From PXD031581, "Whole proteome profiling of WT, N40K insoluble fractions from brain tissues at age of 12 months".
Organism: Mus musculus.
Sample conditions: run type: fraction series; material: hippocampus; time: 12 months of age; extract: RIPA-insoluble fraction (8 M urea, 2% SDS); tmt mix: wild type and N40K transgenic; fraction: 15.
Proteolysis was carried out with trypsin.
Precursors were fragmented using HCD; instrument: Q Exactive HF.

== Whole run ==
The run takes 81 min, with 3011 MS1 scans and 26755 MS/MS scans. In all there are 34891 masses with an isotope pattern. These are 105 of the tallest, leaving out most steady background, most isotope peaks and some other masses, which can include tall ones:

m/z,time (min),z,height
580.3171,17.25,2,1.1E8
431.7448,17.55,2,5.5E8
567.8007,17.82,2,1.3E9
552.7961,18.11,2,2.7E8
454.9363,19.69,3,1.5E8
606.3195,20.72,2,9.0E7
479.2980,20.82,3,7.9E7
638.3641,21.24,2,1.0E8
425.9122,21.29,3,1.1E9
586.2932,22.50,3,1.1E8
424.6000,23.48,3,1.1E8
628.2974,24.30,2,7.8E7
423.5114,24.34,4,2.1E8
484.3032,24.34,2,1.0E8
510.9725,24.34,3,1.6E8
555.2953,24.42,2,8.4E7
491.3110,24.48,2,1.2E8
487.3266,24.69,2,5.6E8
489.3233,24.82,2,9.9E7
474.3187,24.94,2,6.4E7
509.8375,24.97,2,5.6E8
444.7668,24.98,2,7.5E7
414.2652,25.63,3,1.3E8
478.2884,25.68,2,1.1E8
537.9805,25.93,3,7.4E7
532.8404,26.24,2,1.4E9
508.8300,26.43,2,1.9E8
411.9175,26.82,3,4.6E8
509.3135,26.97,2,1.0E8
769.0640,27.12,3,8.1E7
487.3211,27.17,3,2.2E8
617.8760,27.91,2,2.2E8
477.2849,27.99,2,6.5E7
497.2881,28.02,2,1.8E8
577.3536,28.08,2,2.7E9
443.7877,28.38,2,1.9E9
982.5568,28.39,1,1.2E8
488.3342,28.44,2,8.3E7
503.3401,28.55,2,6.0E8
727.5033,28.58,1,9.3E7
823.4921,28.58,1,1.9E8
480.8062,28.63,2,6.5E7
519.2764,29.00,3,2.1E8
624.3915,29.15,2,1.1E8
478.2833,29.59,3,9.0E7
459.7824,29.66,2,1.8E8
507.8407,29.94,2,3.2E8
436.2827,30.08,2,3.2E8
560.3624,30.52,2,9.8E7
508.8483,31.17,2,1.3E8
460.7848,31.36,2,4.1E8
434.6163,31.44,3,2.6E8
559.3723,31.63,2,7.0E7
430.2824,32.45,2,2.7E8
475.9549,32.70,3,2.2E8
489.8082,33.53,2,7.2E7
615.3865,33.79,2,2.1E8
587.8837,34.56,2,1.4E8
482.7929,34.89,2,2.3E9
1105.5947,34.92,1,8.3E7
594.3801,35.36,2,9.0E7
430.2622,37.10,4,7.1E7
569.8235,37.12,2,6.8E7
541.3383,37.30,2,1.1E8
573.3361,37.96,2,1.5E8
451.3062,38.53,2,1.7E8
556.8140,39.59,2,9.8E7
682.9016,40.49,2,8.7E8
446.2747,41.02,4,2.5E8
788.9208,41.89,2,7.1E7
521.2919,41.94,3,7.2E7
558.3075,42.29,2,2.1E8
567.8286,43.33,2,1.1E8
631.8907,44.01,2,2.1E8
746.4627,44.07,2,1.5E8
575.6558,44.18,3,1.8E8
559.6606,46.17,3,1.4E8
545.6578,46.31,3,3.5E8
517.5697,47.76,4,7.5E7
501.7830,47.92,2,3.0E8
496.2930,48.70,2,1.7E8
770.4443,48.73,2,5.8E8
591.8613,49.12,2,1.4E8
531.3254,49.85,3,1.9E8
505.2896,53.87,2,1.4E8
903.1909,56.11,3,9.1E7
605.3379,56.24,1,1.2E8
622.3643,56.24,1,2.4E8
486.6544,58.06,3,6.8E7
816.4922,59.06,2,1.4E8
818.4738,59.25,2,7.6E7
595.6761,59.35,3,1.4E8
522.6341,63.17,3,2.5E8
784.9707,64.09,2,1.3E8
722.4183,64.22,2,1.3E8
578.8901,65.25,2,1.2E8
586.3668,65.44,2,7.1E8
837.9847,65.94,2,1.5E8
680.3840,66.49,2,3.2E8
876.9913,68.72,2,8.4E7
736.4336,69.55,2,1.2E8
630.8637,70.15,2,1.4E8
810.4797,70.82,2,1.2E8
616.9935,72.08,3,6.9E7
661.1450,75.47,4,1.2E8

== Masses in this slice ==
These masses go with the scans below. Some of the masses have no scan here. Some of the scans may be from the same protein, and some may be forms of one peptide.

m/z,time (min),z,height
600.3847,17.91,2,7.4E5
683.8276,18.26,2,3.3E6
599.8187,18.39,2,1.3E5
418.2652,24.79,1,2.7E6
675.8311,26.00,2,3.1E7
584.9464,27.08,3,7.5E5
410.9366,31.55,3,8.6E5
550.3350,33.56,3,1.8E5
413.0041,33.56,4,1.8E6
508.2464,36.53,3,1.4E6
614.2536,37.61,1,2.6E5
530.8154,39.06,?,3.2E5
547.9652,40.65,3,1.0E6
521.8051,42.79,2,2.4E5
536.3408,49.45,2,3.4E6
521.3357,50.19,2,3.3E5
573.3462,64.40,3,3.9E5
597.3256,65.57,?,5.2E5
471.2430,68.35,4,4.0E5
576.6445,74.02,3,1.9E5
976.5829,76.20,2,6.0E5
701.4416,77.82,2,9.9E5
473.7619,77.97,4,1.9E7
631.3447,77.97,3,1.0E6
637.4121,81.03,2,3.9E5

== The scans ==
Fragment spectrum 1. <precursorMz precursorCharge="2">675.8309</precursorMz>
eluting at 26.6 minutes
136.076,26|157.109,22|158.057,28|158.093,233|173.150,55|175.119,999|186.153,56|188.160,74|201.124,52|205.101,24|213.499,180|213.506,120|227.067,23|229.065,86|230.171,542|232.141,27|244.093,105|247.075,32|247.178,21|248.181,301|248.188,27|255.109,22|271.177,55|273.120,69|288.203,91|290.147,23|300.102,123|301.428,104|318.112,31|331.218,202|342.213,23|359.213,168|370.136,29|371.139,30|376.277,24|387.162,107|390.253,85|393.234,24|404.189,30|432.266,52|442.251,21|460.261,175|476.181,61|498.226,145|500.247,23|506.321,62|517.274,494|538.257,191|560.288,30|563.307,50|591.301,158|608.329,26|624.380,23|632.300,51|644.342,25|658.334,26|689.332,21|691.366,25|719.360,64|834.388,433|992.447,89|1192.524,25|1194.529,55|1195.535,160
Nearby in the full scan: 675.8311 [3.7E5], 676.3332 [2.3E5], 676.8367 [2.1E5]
Interpreted peaks: 175.119 = y1 +R | 290.147 = y2 +D | 404.189 = y3 +N | 517.274 = y4 +L | 632.300 = y5 +D | 992.447 = y8 +TMQ | 359.213 = b1 +(+229.16)-E | 460.261 = b2 +T | 591.301 = b3 +M | 719.360 = b4 +Q | 834.388 = b5 +D | 157.109 = y1-H2O | 158.093 = y1-NH3 | 273.120 = y2-NH3 | 387.162 = y3-NH3 | 500.247 = y4-NH3 | 442.251 = b2-H2O | 331.218 = a1 | 432.266 = a2 | 563.307 = a3 | 691.366 = a4 | 244.093 = int(QD) | 476.181 = int(TMQD) | 230.171 = whole tag
Sequences that fit:
1) (+229.16)-ETMQDLNDR [99%]

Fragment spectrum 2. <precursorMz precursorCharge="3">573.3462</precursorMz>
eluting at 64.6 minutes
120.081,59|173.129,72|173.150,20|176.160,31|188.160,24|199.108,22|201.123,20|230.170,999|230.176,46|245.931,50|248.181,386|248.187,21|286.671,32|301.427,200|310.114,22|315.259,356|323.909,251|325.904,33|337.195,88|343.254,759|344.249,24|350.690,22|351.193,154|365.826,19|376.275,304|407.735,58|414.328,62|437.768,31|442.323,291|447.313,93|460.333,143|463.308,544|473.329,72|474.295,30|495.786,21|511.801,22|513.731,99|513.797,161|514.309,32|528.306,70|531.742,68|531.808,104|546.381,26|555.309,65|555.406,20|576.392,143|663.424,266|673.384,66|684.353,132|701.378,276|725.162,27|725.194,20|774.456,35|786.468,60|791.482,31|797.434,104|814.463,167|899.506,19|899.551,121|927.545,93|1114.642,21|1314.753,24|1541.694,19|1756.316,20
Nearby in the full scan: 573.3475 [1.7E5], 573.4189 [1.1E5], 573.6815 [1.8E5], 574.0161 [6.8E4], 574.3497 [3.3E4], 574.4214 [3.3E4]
Interpreted peaks: 376.275 = y1 +K(+229.16) | 463.308 = y2 +S | 576.392 = y3 +L | 663.424 = y4 +S | 791.482 = y5 +Q | 286.671 = b3++ +(+229.16)-RGE | 701.378 = b4 +E | 351.193 = b4++ | 814.463 = b5 +L | 407.735 = b5++ | 927.545 = b6 +L | 528.306 = b7++ +Q | 774.456 = y5-NH3 | 1314.753 = y10-H2O | 555.309 = b3-NH3 | 684.353 = b4-NH3 | 797.434 = b5-NH3 | 673.384 = a4 | 786.468 = a5 | 899.551 = a6 | 230.170 = whole tag
Sequences that fit:
1) (+229.16)-RGEELLQSLSK(+229.16) [99%]

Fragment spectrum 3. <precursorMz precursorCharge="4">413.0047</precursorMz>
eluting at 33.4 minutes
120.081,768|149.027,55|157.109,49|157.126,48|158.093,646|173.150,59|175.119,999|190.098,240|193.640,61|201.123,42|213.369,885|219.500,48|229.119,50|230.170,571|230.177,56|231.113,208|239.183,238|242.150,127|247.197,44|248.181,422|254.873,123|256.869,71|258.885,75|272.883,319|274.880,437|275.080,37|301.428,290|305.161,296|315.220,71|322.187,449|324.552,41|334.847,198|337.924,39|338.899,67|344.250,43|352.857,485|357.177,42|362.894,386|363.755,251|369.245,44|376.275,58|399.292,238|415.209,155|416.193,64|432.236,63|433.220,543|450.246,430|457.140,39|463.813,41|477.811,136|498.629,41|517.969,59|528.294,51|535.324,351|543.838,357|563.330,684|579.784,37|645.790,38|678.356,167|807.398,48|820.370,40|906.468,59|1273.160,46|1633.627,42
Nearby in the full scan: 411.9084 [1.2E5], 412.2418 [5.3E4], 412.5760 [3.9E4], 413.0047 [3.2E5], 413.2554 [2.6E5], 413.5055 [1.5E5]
Interpreted peaks: 175.119 = y1 +R | 322.187 = y2 +F | 450.246 = y3 +Q | 563.330 = y4 +L | 678.356 = y5 +D | 807.398 = y6 +E | 906.468 = y7 +V | 193.640 = b1++ +(+229.16)-R | 324.552 = b4+++ +K(+229.16)VE | 543.838 = b5++ +D | 362.894 = b5+++ | 157.109 = y1-H2O | 158.093 = y1-NH3 | 305.161 = y2-NH3 | 432.236 = y3-H2O | 433.220 = y3-NH3 | 363.755 = b2-NH3++ | 477.811 = b4-NH3++ | 535.324 = b5-NH3++ | 201.123 = int(VE-CO) | 229.119 = int(VE) | 242.150 = int(LQ) | 357.177 = int(DLQ) | 120.081 = F immonium | 230.170 = whole tag
Sequences that fit:
1) (+229.16)-RK(+229.16)VEDLQFR [99%]

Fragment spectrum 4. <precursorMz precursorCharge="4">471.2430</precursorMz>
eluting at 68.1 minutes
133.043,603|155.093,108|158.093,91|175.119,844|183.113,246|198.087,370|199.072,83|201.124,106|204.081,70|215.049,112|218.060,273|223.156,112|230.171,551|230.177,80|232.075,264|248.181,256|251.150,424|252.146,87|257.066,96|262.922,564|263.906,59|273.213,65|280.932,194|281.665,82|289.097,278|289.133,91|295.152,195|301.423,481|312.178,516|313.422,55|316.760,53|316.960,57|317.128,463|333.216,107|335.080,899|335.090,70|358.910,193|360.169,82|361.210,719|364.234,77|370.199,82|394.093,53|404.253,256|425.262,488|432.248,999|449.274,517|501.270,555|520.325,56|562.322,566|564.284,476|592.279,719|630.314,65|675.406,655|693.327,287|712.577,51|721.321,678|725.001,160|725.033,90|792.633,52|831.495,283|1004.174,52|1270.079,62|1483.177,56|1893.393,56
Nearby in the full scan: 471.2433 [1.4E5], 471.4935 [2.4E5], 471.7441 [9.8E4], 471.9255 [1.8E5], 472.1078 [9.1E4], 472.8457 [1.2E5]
Interpreted peaks: 175.119 = y1 +R | 312.178 = y2 +H | 425.262 = y3 +L | 562.322 = y4 +H | 281.665 = y4++ | 675.406 = y5 +L | 831.495 = y7 +GV | 361.210 = b1 +(+229.16)-M | 432.248 = b2 +A | 592.279 = b3 +C(+57.02) | 721.321 = b4 +E | 158.093 = y1-NH3 | 295.152 = y2-NH3 | 333.216 = a1 | 404.253 = a2 | 564.284 = a3 | 693.327 = a4 | 204.081 = int(AC(+57.02)-CO) | 218.060 = int(C(+57.02)G) | 223.156 = int(LH-CO) | 232.075 = int(AC(+57.02)) | 251.150 = int(LH) | 289.097 = int(AC(+57.02)G) | 317.128 = int(C(+57.02)GV) | 364.234 = int(LHL) | 133.043 = C(cam) immonium | 230.171 = whole tag
Sequences that fit:
1) (+229.16)-MAC(+57.02)EVAC(+57.02)GVLHLHR [99%]

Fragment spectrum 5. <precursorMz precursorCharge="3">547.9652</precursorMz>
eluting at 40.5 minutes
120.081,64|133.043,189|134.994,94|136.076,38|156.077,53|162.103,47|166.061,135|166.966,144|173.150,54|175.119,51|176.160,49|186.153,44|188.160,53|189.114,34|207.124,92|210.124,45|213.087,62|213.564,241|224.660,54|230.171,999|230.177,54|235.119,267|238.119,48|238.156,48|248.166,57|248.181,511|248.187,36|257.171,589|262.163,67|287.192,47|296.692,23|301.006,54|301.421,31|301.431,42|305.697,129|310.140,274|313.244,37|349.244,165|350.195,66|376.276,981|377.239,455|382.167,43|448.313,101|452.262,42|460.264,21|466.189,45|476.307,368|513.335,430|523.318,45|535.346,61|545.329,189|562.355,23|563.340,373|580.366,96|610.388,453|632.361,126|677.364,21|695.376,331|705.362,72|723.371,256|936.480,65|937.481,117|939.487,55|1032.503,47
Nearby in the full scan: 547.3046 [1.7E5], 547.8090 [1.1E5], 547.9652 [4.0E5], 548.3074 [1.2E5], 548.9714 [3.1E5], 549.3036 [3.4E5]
Interpreted peaks: 376.276 = y1 +K(+229.16) | 513.335 = y2 +H | 257.171 = y2++ | 610.388 = y3 +P | 305.697 = y3++ | 460.264 = y6++ +PPD | 377.239 = b1 +(+229.16)-F | 476.307 = b2 +V | 563.340 = b3 +S | 723.371 = b4 +C(+57.02) | 1032.503 = b7 +PPD | 545.329 = b3-H2O | 705.362 = b4-H2O | 349.244 = a1 | 448.313 = a2 | 535.346 = a3 | 695.376 = a4 | 207.124 = int(PH-CO) | 213.087 = int(PD) | 235.119 = int(PH) | 310.140 = int(PPD) | 120.081 = F immonium | 133.043 = C(cam) immonium | 230.171 = whole tag
Sequences that fit:
1) (+229.16)-FVSC(+57.02)PPDPHK(+229.16) [99%]

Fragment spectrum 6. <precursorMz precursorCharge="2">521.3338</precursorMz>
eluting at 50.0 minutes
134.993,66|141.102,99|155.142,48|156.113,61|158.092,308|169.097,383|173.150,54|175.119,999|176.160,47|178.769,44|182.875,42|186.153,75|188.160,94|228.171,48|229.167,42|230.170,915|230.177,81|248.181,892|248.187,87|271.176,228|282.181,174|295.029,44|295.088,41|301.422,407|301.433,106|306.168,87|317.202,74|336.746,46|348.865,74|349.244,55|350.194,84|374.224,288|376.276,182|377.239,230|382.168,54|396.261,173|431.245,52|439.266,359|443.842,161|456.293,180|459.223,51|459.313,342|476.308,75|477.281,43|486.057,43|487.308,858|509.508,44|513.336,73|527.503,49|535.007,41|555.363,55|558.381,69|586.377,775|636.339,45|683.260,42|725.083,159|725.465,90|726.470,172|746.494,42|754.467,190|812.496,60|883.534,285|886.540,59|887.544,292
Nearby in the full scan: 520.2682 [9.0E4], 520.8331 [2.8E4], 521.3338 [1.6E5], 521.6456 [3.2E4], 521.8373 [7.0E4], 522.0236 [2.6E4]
Interpreted peaks: 175.119 = y1 +R | 456.293 = y4 +PAL | 555.363 = y5 +V | 725.465 = y7 +GI | 317.202 = b1 +(+229.16)-S | 374.224 = b2 +G | 487.308 = b3 +I | 586.377 = b4 +V | 754.467 = b6 +PA | 158.092 = y1-NH3 | 271.176 = y2-NH3 | 439.266 = y4-NH3 | 459.313 = a3 | 558.381 = a4 | 726.470 = a6 | 141.102 = int(PA-CO) | 169.097 = int(PA) | 282.181 = int(PAL) | 230.170 = whole tag
Sequences that fit:
1) (+229.16)-SGIVPALR [99%]

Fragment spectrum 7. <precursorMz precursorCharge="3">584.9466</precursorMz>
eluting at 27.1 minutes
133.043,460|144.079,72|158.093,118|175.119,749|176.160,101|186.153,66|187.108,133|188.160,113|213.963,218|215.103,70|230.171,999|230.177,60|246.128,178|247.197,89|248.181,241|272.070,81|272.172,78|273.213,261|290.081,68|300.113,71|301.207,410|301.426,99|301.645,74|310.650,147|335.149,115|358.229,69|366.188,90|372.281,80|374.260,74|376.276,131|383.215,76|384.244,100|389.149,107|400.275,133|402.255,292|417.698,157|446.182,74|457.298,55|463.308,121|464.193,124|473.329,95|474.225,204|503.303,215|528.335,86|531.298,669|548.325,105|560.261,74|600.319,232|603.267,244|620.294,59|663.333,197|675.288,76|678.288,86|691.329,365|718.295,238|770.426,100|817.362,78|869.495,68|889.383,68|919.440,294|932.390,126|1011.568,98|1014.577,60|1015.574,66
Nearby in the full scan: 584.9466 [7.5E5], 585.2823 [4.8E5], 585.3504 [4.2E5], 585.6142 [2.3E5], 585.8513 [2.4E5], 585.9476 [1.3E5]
Interpreted peaks: 175.119 = y1 +R | 246.128 = y3++ +C(+57.02)R | 620.294 = y4 +E | 310.650 = y4++ | 417.698 = y6++ +VD | 301.207 = b1 +(+229.16)-A | 402.255 = b2 +T | 531.298 = b3 +E | 691.329 = b4 +C(+57.02) | 919.440 = b6 +LD | 158.093 = y1-NH3 | 474.225 = y3-NH3 | 603.267 = y4-NH3 | 301.645 = y4-H2O++ | 718.295 = y5-NH3 | 817.362 = y6-NH3 | 932.390 = y7-NH3 | 384.244 = b2-H2O | 273.213 = a1 | 374.260 = a2 | 503.303 = a3 | 663.333 = a4 | 187.108 = int(DV-CO) | 215.103 = int(DV) | 272.070 = int(EC(+57.02)-H2O) | 290.081 = int(EC(+57.02)) | 389.149 = int(C(+57.02)LD) | 446.182 = int(EC(+57.02)R) | 133.043 = C(cam) immonium | 230.171 = whole tag
Sequences that fit:
1) (+229.16)-ATEC(+57.02)LDVDEC(+57.02)RR [99%]

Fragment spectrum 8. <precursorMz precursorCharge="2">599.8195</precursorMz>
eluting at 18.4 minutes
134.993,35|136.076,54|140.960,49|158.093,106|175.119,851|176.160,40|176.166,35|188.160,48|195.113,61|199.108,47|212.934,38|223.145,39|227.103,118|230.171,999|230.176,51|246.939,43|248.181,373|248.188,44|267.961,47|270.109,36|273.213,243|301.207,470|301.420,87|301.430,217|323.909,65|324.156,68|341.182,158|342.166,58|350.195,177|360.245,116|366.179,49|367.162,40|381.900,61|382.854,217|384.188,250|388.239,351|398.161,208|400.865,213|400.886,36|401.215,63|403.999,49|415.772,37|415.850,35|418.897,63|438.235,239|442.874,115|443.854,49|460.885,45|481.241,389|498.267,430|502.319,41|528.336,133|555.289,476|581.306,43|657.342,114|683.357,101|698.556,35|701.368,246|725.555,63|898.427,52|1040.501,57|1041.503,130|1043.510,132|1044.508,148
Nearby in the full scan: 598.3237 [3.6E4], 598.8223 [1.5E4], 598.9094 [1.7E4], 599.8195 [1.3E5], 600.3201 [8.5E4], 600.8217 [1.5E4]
Interpreted peaks: 175.119 = y1 +R | 401.215 = y3 +PE | 498.267 = y4 +P | 898.427 = y8 | 301.207 = b1 +(+229.16)-A | 388.239 = b2 +S | 701.368 = b5 +PDT | 158.093 = y1-NH3 | 384.188 = y3-NH3 | 481.241 = y4-NH3 | 581.306 = y5-H2O | 683.357 = b5-H2O | 273.213 = a1 | 360.245 = a2 | 324.156 = int(PPE) | 230.171 = whole tag
Sequences that fit:
1) (+229.16)-ASPDTPPER [98%]

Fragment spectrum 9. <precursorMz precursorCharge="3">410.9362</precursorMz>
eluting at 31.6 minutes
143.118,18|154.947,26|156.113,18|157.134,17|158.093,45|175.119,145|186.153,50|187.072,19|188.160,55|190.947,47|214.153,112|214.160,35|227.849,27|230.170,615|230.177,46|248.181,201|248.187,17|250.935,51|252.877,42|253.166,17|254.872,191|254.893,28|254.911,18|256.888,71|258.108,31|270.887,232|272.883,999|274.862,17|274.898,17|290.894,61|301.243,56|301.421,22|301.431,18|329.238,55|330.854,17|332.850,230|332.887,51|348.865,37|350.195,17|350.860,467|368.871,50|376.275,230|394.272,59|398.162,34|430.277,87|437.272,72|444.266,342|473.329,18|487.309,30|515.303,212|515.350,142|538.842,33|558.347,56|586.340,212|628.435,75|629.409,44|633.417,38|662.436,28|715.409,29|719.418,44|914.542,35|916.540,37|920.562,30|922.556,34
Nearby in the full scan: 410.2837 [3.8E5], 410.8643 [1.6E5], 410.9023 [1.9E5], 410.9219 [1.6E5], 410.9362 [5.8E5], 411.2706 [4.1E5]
Interpreted peaks: 376.275 = y1 +K(+229.16) | 394.272 = y5++ | 329.238 = b1 +(+229.16)-V | 444.266 = b2 +D | 515.303 = b3 +A | 586.340 = b4 +A | 515.350 = y2-NH3 | 628.435 = y3-NH3 | 301.243 = a1 | 487.309 = a3 | 558.347 = a4 | 258.108 = int(DAA) | 230.170 = whole tag
Sequences that fit:
1) (+229.16)-VDAAIRK(+229.16) [95%]

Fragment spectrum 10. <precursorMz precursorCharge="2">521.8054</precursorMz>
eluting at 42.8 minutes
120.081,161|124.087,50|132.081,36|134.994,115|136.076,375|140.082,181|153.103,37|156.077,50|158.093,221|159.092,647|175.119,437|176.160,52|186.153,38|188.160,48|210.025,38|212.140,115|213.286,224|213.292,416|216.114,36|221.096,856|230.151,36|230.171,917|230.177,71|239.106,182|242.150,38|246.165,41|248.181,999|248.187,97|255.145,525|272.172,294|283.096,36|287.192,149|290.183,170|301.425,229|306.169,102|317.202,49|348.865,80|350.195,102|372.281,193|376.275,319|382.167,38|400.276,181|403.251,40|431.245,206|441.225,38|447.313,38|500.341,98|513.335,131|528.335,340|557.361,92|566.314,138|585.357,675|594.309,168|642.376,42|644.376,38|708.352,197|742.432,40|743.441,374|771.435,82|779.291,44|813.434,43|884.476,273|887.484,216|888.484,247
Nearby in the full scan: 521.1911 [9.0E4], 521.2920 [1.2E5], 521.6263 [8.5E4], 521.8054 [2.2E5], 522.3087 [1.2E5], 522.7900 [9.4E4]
Interpreted peaks: 175.119 = y1 +R | 272.172 = y2 +P | 287.192 = b1 +(+229.16)-G | 400.276 = b2 +L | 528.335 = b3 +Q | 585.357 = b4 +G | 771.435 = b5 +W | 158.093 = y1-NH3 | 255.145 = y2-NH3 | 441.225 = y3-NH3 | 372.281 = a2 | 500.341 = a3 | 557.361 = a4 | 743.441 = a5 | 159.092 = W immonium | 230.171 = whole tag
Sequences that fit:
1) (+229.16)-GLQGWPR [98%]

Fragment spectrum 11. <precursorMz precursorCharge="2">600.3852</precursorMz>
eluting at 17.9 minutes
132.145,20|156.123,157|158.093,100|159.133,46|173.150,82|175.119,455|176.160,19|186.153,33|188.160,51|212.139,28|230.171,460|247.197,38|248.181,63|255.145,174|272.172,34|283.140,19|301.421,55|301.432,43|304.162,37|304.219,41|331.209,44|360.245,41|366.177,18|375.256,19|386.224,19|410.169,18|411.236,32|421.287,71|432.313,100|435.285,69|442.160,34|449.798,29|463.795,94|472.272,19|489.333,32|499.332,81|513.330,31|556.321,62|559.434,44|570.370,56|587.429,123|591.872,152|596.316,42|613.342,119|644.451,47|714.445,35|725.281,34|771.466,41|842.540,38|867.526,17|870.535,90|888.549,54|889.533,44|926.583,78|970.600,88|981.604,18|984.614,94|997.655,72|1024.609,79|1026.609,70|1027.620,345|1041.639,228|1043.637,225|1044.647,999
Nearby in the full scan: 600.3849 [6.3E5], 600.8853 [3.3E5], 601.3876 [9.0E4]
Interpreted peaks: 175.119 = y1 +R | 331.209 = y3 +GV | 556.321 = y5 +PQ | 613.342 = y6 +G | 587.429 = b1 +(+229.16)-K(+229.16) | 644.451 = b2 +G | 435.285 = b4++ +PQ | 926.583 = b5 +G | 463.795 = b5++ | 513.330 = b6++ +V | 158.093 = y1-NH3 | 596.316 = y6-NH3 | 559.434 = a1 | 591.872 = precursor-NH3++ | 283.140 = int(GPQ) | 230.171 = whole tag
Sequences that fit:
1) (+229.16)-K(+229.16)GPQGVR [90%]

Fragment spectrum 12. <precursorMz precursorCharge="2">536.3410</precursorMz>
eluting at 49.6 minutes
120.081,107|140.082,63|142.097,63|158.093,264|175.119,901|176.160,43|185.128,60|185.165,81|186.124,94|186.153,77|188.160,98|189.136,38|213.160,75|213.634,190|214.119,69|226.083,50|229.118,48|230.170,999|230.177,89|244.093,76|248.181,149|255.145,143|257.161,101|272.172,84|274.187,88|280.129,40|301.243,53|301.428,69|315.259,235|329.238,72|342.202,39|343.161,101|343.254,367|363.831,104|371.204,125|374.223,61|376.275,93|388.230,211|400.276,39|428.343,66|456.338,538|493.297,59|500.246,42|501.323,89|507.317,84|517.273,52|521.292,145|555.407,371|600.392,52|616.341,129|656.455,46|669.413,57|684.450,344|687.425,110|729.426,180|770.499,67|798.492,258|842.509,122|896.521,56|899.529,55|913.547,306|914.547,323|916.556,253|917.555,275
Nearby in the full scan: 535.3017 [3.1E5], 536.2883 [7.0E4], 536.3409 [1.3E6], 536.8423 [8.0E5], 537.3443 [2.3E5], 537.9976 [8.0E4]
Interpreted peaks: 175.119 = y1 +R | 274.187 = y2 +V | 388.230 = y3 +N | 517.273 = y4 +E | 616.341 = y5 +V | 729.426 = y6 +L | 343.254 = b1 +(+229.16)-L | 456.338 = b2 +L | 555.407 = b3 +V | 684.450 = b4 +E | 798.492 = b5 +N | 158.093 = y1-NH3 | 257.161 = y2-NH3 | 371.204 = y3-NH3 | 500.246 = y4-NH3 | 315.259 = a1 | 428.343 = a2 | 656.455 = a4 | 770.499 = a5 | 185.165 = int(LV-CO) | 186.124 = int(NV-CO) | 213.160 = int(LV) | 214.119 = int(NV) | 226.083 = int(EN-H2O) | 229.118 = int(VE) | 244.093 = int(EN) | 342.202 = int(LVE) | 343.161 = int(VEN) | 230.170 = whole tag
Sequences that fit:
1) (+229.16)-LLVENVR [99%]

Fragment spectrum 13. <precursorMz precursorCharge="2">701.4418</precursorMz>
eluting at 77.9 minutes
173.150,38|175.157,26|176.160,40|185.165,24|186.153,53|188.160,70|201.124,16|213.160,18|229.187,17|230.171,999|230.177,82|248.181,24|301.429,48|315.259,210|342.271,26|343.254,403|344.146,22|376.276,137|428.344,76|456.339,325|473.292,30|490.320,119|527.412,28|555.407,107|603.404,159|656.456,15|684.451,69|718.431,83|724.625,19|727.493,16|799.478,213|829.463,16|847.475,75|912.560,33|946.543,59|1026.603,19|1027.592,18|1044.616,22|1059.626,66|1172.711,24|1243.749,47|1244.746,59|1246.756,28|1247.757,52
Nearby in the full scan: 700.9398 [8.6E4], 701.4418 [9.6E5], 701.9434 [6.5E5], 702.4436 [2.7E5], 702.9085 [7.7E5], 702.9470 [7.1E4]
Interpreted peaks: 376.276 = y1 +K(+229.16) | 490.320 = y2 +N | 603.404 = y3 +L | 718.431 = y4 +D | 847.475 = y5 +E | 946.543 = y6 +V | 1059.626 = y7 +L | 343.254 = b1 +(+229.16)-L | 456.339 = b2 +L | 555.407 = b3 +V | 684.451 = b4 +E | 799.478 = b5 +D | 912.560 = b6 +L | 1026.603 = b7 +N | 473.292 = y2-NH3 | 829.463 = y5-H2O | 315.259 = a1 | 428.344 = a2 | 527.412 = a3 | 656.456 = a4 | 185.165 = int(LV-CO) | 213.160 = int(LV) | 344.146 = int(VED) | 230.171 = whole tag
Sequences that fit:
1) (+229.16)-LLVEDLNK(+229.16) [99%]

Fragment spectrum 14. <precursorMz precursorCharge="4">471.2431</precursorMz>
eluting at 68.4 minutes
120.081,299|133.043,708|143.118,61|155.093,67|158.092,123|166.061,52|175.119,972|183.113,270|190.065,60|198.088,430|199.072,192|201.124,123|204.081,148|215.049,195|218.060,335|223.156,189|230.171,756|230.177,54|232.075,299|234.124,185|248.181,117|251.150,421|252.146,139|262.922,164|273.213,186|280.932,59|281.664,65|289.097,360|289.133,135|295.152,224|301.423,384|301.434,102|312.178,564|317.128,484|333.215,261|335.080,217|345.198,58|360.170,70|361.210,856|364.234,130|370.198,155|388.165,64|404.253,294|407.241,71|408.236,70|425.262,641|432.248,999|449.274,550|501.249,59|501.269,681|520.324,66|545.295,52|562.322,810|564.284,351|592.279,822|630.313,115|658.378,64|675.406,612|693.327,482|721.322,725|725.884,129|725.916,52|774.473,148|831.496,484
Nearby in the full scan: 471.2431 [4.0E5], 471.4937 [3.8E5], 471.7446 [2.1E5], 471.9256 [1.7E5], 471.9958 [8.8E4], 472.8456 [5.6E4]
Same precursor as scan 4 and at about the same time. Recurring here: that scan's b4, y1, y2, y3, y4, y4++, y5 and y7.
Interpreted peaks: 175.119 = y1 +R | 312.178 = y2 +H | 425.262 = y3 +L | 562.322 = y4 +H | 281.664 = y4++ | 675.406 = y5 +L | 774.473 = y6 +V | 831.496 = y7 +G | 361.210 = b1 +(+229.16)-M | 432.248 = b2 +A | 592.279 = b3 +C(+57.02) | 721.322 = b4 +E | 158.092 = y1-NH3 | 295.152 = y2-NH3 | 408.236 = y3-NH3 | 545.295 = y4-NH3 | 658.378 = y5-NH3 | 333.215 = a1 | 404.253 = a2 | 564.284 = a3 | 693.327 = a4 | 190.065 = int(C(+57.02)G-CO) | 204.081 = int(AC(+57.02)-CO) | 218.060 = int(C(+57.02)G) | 223.156 = int(LH-CO) | 232.075 = int(AC(+57.02)) | 251.150 = int(LH) | 289.097 = int(AC(+57.02)G) | 317.128 = int(C(+57.02)GV) | 364.234 = int(LHL) | 388.165 = int(VAC(+57.02)G) | 407.241 = int(GVLH) | 133.043 = C(cam) immonium | 230.171 = whole tag
Sequences that fit:
1) (+229.16)-MAC(+57.02)EVAC(+57.02)GVLHLHR [99%]

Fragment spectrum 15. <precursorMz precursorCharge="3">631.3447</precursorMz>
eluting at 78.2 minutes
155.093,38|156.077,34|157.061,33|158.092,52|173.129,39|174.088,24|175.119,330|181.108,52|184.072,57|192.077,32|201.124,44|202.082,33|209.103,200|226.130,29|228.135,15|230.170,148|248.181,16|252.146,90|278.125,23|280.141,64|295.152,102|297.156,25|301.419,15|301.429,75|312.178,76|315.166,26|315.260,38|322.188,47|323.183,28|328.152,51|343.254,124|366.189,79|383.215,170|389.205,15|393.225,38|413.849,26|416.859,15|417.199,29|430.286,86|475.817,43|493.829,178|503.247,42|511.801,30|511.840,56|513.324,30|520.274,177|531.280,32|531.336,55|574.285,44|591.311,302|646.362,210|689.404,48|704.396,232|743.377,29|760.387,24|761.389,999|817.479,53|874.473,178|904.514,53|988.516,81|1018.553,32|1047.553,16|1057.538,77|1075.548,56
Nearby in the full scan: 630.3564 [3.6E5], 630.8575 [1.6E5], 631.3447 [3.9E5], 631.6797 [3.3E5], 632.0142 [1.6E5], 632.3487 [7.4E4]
Interpreted peaks: 175.119 = y1 +R | 312.178 = y2 +H | 383.215 = y3 +A | 520.274 = y4 +H | 591.311 = y5 +A | 704.396 = y6 +I | 817.479 = y7 +L | 904.514 = y8 +S | 1018.553 = y9 +N | 343.254 = b1 +(+229.16)-L | 430.286 = b2 +S | 531.336 = b3 +T | 646.362 = b4 +D | 761.389 = b5 +D | 874.473 = b6 +L | 988.516 = b7 +N | 1075.548 = b8 +S | 158.092 = y1-NH3 | 295.152 = y2-NH3 | 366.189 = y3-NH3 | 503.247 = y4-NH3 | 574.285 = y5-NH3 | 513.324 = b3-H2O | 743.377 = b5-H2O | 1057.538 = b8-H2O | 315.260 = a1 | 1047.553 = a8 | 173.129 = int(SL-CO) | 174.088 = int(NS-CO) | 181.108 = int(AH-CO) | 184.072 = int(NS-H2O) | 201.124 = int(SL) | 202.082 = int(NS) | 209.103 = int(AH) | 228.135 = int(LN) | 280.141 = int(AHA) | 297.156 = int(LNS-H2O) | 315.166 = int(LNS) | 322.188 = int(IAH) | 393.225 = int(IAHA) | 417.199 = int(AHAH) | 230.170 = whole tag
Sequences that fit:
1) (+229.16)-LSTDDLNSLIAHAHR [99%]

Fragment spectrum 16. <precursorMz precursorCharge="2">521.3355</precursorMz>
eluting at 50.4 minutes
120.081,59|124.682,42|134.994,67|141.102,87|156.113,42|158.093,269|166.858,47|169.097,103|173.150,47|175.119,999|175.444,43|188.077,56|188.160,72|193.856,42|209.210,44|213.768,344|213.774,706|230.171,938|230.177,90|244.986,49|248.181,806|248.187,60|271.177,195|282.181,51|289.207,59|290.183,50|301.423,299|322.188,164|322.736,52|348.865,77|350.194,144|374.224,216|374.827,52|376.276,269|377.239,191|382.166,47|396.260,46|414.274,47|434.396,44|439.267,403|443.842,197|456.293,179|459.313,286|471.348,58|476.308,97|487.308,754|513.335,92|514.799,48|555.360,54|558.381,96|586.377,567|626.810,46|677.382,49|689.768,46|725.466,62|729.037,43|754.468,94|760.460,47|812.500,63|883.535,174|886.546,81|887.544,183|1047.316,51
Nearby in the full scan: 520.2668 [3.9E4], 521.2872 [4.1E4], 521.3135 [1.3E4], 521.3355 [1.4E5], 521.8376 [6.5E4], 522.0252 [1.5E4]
Same precursor as scan 6 and at about the same time. Recurring here: scan 6's b2, b3, b4, b6, y1, y4, y5 and y7.
Interpreted peaks: 175.119 = y1 +R | 456.293 = y4 +PAL | 555.360 = y5 +V | 725.466 = y7 +GI | 374.224 = b2 +(+229.16)-SG | 487.308 = b3 +I | 586.377 = b4 +V | 754.468 = b6 +PA | 158.093 = y1-NH3 | 271.177 = y2-NH3 | 439.267 = y4-NH3 | 289.207 = a1 | 459.313 = a3 | 558.381 = a4 | 282.181 = int(PAL) | 230.171 = whole tag
Sequences that fit:
1) (+229.16)-SGIVPALR [99%]

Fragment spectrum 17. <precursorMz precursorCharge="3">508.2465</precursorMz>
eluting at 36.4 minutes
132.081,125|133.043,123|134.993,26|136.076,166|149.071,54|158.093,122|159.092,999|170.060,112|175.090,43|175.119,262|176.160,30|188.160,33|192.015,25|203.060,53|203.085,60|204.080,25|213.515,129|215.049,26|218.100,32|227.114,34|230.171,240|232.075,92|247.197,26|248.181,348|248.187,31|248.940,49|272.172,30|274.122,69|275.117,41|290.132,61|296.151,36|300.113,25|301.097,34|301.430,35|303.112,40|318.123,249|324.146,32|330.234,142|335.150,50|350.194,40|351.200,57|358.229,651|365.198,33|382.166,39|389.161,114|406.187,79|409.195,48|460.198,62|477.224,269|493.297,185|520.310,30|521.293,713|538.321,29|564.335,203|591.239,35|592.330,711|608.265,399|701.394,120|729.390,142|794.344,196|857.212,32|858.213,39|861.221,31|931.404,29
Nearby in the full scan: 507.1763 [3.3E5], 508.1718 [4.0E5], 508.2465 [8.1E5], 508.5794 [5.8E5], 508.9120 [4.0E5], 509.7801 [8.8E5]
Interpreted peaks: 175.119 = y1 +R | 335.150 = y2 +C(+57.02) | 406.187 = y3 +A | 477.224 = y4 +A | 608.265 = y5 +M | 794.344 = y6 +W | 931.404 = y7 +H | 358.229 = b1 +(+229.16)-Q | 521.293 = b2 +Y | 592.330 = b3 +A | 729.390 = b4 +H | 365.198 = b4++ | 158.093 = y1-NH3 | 318.123 = y2-NH3 | 389.161 = y3-NH3 | 460.198 = y4-NH3 | 591.239 = y5-NH3 | 330.234 = a1 | 493.297 = a2 | 564.335 = a3 | 701.394 = a4 | 175.090 = int(MA-CO) | 203.085 = int(MA) | 204.080 = int(AC(+57.02)-CO) | 232.075 = int(AC(+57.02)) | 274.122 = int(MAA) | 296.151 = int(HW-CO) | 303.112 = int(AAC(+57.02)) | 324.146 = int(HW) | 133.043 = C(cam) immonium | 136.076 = Y immonium | 159.092 = W immonium | 230.171 = whole tag
Sequences that fit:
1) (+229.16)-QYAHWMAAC(+57.02)R [99%]

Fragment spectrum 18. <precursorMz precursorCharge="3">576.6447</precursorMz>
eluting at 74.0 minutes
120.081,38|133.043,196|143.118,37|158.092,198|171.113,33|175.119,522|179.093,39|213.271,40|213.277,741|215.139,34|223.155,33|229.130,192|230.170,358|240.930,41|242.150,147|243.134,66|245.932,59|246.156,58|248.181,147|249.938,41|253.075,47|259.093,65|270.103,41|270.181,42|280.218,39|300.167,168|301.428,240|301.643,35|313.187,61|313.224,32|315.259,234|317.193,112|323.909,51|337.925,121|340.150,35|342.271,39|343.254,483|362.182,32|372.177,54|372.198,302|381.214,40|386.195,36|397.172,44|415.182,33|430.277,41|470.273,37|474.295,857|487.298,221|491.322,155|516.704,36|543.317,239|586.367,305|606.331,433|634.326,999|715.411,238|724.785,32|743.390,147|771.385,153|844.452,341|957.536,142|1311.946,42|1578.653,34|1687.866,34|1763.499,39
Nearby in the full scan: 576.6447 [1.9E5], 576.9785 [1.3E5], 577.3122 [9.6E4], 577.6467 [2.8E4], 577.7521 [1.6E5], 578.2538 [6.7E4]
Interpreted peaks: 175.119 = y1 +R | 246.156 = y2 +A | 317.193 = y3 +A | 430.277 = y4 +L | 487.298 = y5 +G | 586.367 = y6 +V | 715.411 = y7 +E | 844.452 = y8 +E | 957.536 = y9 +L | 343.254 = b1 +(+229.16)-I | 474.295 = b2 +M | 634.326 = b3 +C(+57.02) | 771.385 = b4 +H | 386.195 = b4++ | 158.092 = y1-NH3 | 229.130 = y2-NH3 | 300.167 = y3-NH3 | 470.273 = y5-NH3 | 315.259 = a1 | 606.331 = a3 | 743.390 = a4 | 143.118 = int(GL-CO) | 171.113 = int(GL) | 215.139 = int(LE-CO) | 242.150 = int(GLA) | 243.134 = int(LE) | 259.093 = int(EE) | 270.181 = int(VGL) | 313.187 = int(GLAA) | 372.177 = int(LEE) | 415.182 = int(EEVG) | 133.043 = C(cam) immonium | 230.170 = whole tag
Sequences that fit:
1) (+229.16)-IMC(+57.02)HLEEVGLAAR [99%]

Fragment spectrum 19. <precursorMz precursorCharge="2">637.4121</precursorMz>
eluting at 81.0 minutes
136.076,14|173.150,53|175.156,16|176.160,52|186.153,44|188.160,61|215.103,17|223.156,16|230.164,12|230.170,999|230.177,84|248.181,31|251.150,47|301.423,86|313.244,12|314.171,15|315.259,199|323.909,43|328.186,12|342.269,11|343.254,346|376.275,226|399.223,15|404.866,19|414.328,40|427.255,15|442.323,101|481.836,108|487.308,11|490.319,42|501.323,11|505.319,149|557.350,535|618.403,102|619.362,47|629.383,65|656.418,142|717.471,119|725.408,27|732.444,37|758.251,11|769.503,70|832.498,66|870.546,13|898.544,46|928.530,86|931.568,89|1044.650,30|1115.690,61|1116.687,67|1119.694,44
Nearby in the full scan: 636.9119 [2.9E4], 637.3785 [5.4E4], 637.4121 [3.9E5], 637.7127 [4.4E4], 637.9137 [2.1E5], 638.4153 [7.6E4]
Interpreted peaks: 376.275 = y1 +K(+229.16) | 505.319 = y2 +E | 618.403 = y3 +L | 717.471 = y4 +V | 832.498 = y5 +D | 931.568 = y6 +V | 343.254 = b1 +(+229.16)-L | 442.323 = b2 +V | 557.350 = b3 +D | 656.418 = b4 +V | 769.503 = b5 +L | 898.544 = b6 +E | 487.308 = y2-H2O | 315.259 = a1 | 414.328 = a2 | 870.546 = a6 | 215.103 = int(VD) | 314.171 = int(VDV) | 328.186 = int(DVL) | 427.255 = int(VDVL) | 230.170 = whole tag
Sequences that fit:
1) (+229.16)-LVDVLEK(+229.16) [50%]
2) (+229.16)-IVDVIEK(+229.16) [50%]
Another precursor seems to contribute: (+229.16)-LGTQLADLHLENK(+229.16) (3+, m/z 637.38): 490.319 = y2 | 501.323 = b3 | 619.362 = y3 | 629.383 = b4 | 732.444 = y4 | 928.530 = b7

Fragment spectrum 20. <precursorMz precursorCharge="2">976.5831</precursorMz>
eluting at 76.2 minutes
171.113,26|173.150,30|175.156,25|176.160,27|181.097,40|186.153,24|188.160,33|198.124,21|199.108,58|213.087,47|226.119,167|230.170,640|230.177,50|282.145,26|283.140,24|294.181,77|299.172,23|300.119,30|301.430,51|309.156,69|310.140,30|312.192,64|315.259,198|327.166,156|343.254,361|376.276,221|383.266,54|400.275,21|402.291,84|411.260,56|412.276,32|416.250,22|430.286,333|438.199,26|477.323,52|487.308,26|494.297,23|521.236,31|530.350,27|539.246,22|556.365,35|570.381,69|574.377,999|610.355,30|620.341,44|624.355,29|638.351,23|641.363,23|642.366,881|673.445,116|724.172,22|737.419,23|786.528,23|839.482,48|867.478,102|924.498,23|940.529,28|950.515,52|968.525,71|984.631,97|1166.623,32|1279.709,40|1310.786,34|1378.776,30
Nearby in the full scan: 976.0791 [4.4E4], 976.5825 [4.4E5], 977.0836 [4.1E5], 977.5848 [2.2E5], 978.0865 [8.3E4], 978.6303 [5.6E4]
Interpreted peaks: 376.276 = y1 +K(+229.16) | 477.323 = y2 +T | 574.377 = y3 +P | 673.445 = y4 +V | 786.528 = y5 +L | 984.631 = y7 +PT | 1310.786 = y10 +PQT | 343.254 = b1 +(+229.16)-L | 430.286 = b2 +S | 642.366 = b4 +PD | 867.478 = b6 +PQ | 968.525 = b7 +T | 1166.623 = b9 +PT | 1279.709 = b10 +L | 1378.776 = b11 +V | 556.365 = y3-H2O | 412.276 = b2-H2O | 624.355 = b4-H2O | 950.515 = b7-H2O | 315.259 = a1 | 402.291 = a2 | 839.482 = a6 | 940.529 = a7 | 171.113 = int(TP-CO) | 181.097 = int(TP-H2O) | 198.124 = int(PQ-CO) | 199.108 = int(TP) | 213.087 = int(PD) | 226.119 = int(PQ) | 294.181 = int(PTL-H2O) | 300.119 = int(SPD) | 309.156 = int(PQT-H2O) | 310.140 = int(PDP) | 312.192 = int(PTL) | 327.166 = int(PQT) | 411.260 = int(PTLV) | 438.199 = int(PDPQ) | 539.246 = int(PDPQT) | 638.351 = int(PQTPTL) | 230.170 = whole tag
Sequences that fit:
1) (+229.16)-LSPDPQTPTLVPTK(+229.16) [99%]

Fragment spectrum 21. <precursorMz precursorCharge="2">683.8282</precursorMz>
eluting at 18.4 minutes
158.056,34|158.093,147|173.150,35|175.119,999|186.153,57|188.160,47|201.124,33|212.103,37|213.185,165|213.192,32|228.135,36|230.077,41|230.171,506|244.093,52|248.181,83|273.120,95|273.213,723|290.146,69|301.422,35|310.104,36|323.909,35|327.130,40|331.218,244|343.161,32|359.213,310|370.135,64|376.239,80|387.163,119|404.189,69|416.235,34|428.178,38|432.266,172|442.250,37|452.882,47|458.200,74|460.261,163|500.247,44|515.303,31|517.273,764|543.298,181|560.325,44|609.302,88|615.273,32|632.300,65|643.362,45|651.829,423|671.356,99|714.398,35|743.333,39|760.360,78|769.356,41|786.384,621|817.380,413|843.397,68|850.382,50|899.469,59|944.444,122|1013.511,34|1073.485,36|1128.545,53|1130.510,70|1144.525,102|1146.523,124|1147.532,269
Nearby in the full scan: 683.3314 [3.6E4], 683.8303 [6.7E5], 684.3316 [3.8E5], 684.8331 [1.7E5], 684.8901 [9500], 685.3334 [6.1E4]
Compared with scan 1, this peptide measures about 15.99 Da heavier. The peaks in common include scan 1's b1, b2, y1, y2, y3, y4 and y5. Shifted by that mass: scan 1's b5 to 850.382.
Interpreted peaks: 175.119 = y1 +R | 290.146 = y2 +D | 404.189 = y3 +N | 517.273 = y4 +L | 632.300 = y5 +D | 760.360 = y6 +Q | 359.213 = b1 +(+229.16)-E | 460.261 = b2 +T | 850.382 = b5 +M(+15.99)QD | 158.093 = y1-NH3 | 273.120 = y2-NH3 | 387.163 = y3-NH3 | 500.247 = y4-NH3 | 615.273 = y5-NH3 | 743.333 = y6-NH3 | 843.397 = y7-CH4SO | 944.444 = y8-CH4SO | 442.250 = b2-H2O | 543.298 = b3-CH4SO | 671.356 = b4-CH4SO | 786.384 = b5-CH4SO | 899.469 = b6-CH4SO | 1013.511 = b7-CH4SO | 1128.545 = b8-CH4SO | 331.218 = a1 | 432.266 = a2 | 651.829 = precursor-CH4SO++ | 343.161 = int(DLN) | 230.171 = whole tag
Sequences that fit:
1) (+229.16)-ETM(+15.99)QDLNDR [99%]

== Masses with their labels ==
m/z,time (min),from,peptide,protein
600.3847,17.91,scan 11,(+229.16)-K(+229.16)GPQGVR,Krt18 (or a close relative)
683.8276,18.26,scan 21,(+229.16)-ETM(+15.99)QDLNDR,Krt18 (or a close relative)
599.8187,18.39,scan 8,(+229.16)-ASPDTPPER,Gcn1
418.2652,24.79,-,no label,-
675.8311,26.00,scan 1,(+229.16)-ETMQDLNDR,Krt18 (or a close relative)
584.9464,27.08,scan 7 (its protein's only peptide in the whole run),(+229.16)-ATEC(+57.02)LDVDEC(+57.02)RR,Ltbp4 (rests on one peptide)
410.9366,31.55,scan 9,(+229.16)-VDAAIRK(+229.16),Gcn1
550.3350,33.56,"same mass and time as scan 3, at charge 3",(+229.16)-RK(+229.16)VEDLQFR,Clip2 (or a close relative)
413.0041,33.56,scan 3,(+229.16)-RK(+229.16)VEDLQFR,Clip2 (or a close relative)
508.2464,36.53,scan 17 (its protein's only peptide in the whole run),(+229.16)-QYAHWMAAC(+57.02)R,Fermt2 (rests on one peptide)
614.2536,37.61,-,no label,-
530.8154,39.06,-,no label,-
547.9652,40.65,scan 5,(+229.16)-FVSC(+57.02)PPDPHK(+229.16),Wdr59
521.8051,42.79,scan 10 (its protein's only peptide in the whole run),(+229.16)-GLQGWPR,B9d2 (rests on one peptide)
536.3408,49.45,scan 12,(+229.16)-LLVENVR,Clip2
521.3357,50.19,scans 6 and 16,(+229.16)-SGIVPALR,Aatk
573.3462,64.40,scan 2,(+229.16)-RGEELLQSLSK(+229.16),Gcn1
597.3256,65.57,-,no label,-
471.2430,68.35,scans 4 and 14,(+229.16)-MAC(+57.02)EVAC(+57.02)GVLHLHR,Aatk
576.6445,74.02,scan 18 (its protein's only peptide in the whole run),(+229.16)-IMC(+57.02)HLEEVGLAAR,Hdac6 (rests on one peptide)
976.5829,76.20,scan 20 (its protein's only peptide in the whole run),(+229.16)-LSPDPQTPTLVPTK(+229.16),Mast1 (rests on one peptide)
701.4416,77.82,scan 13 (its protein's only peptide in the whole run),(+229.16)-LLVEDLNK(+229.16),Slc39a10 (rests on one peptide)
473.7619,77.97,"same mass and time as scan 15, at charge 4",(+229.16)-LSTDDLNSLIAHAHR,Immt
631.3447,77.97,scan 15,(+229.16)-LSTDDLNSLIAHAHR,Immt
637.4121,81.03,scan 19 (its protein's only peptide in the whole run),(+229.16)-LVDVLEK(+229.16) (I or L uncertain),B4galnt1 (or a close relative) (rests on one peptide)

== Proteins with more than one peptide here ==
- Scans 1, 11 and 21: 2 peptides of Keratin, type I cytoskeletal 18 (Krt18, P05784). These scans cover residues 74-82 and 111-117 of its 423 residues.
- Scans 2, 8 and 9: 3 peptides of Stalled ribosome sensor GCN1 (Gcn1, E9PVA8). These scans cover residues 1018-1026, 2419-2425 and 2624-2634 of its 2671 residues.
- Scans 3 and 12: 2 peptides of CAP-Gly domain-containing linker protein 2 (Clip2, Q9Z0H8). These scans cover residues 420-426 and 441-449 of its 1047 residues. 1 of the peptides could also come from a close relative.
- Scans 4, 6, 14 and 16: 2 peptides of Serine/threonine-protein kinase LMTK1 (Aatk, Q80YE4). These scans cover residues 234-247 and 888-895 of its 1365 residues.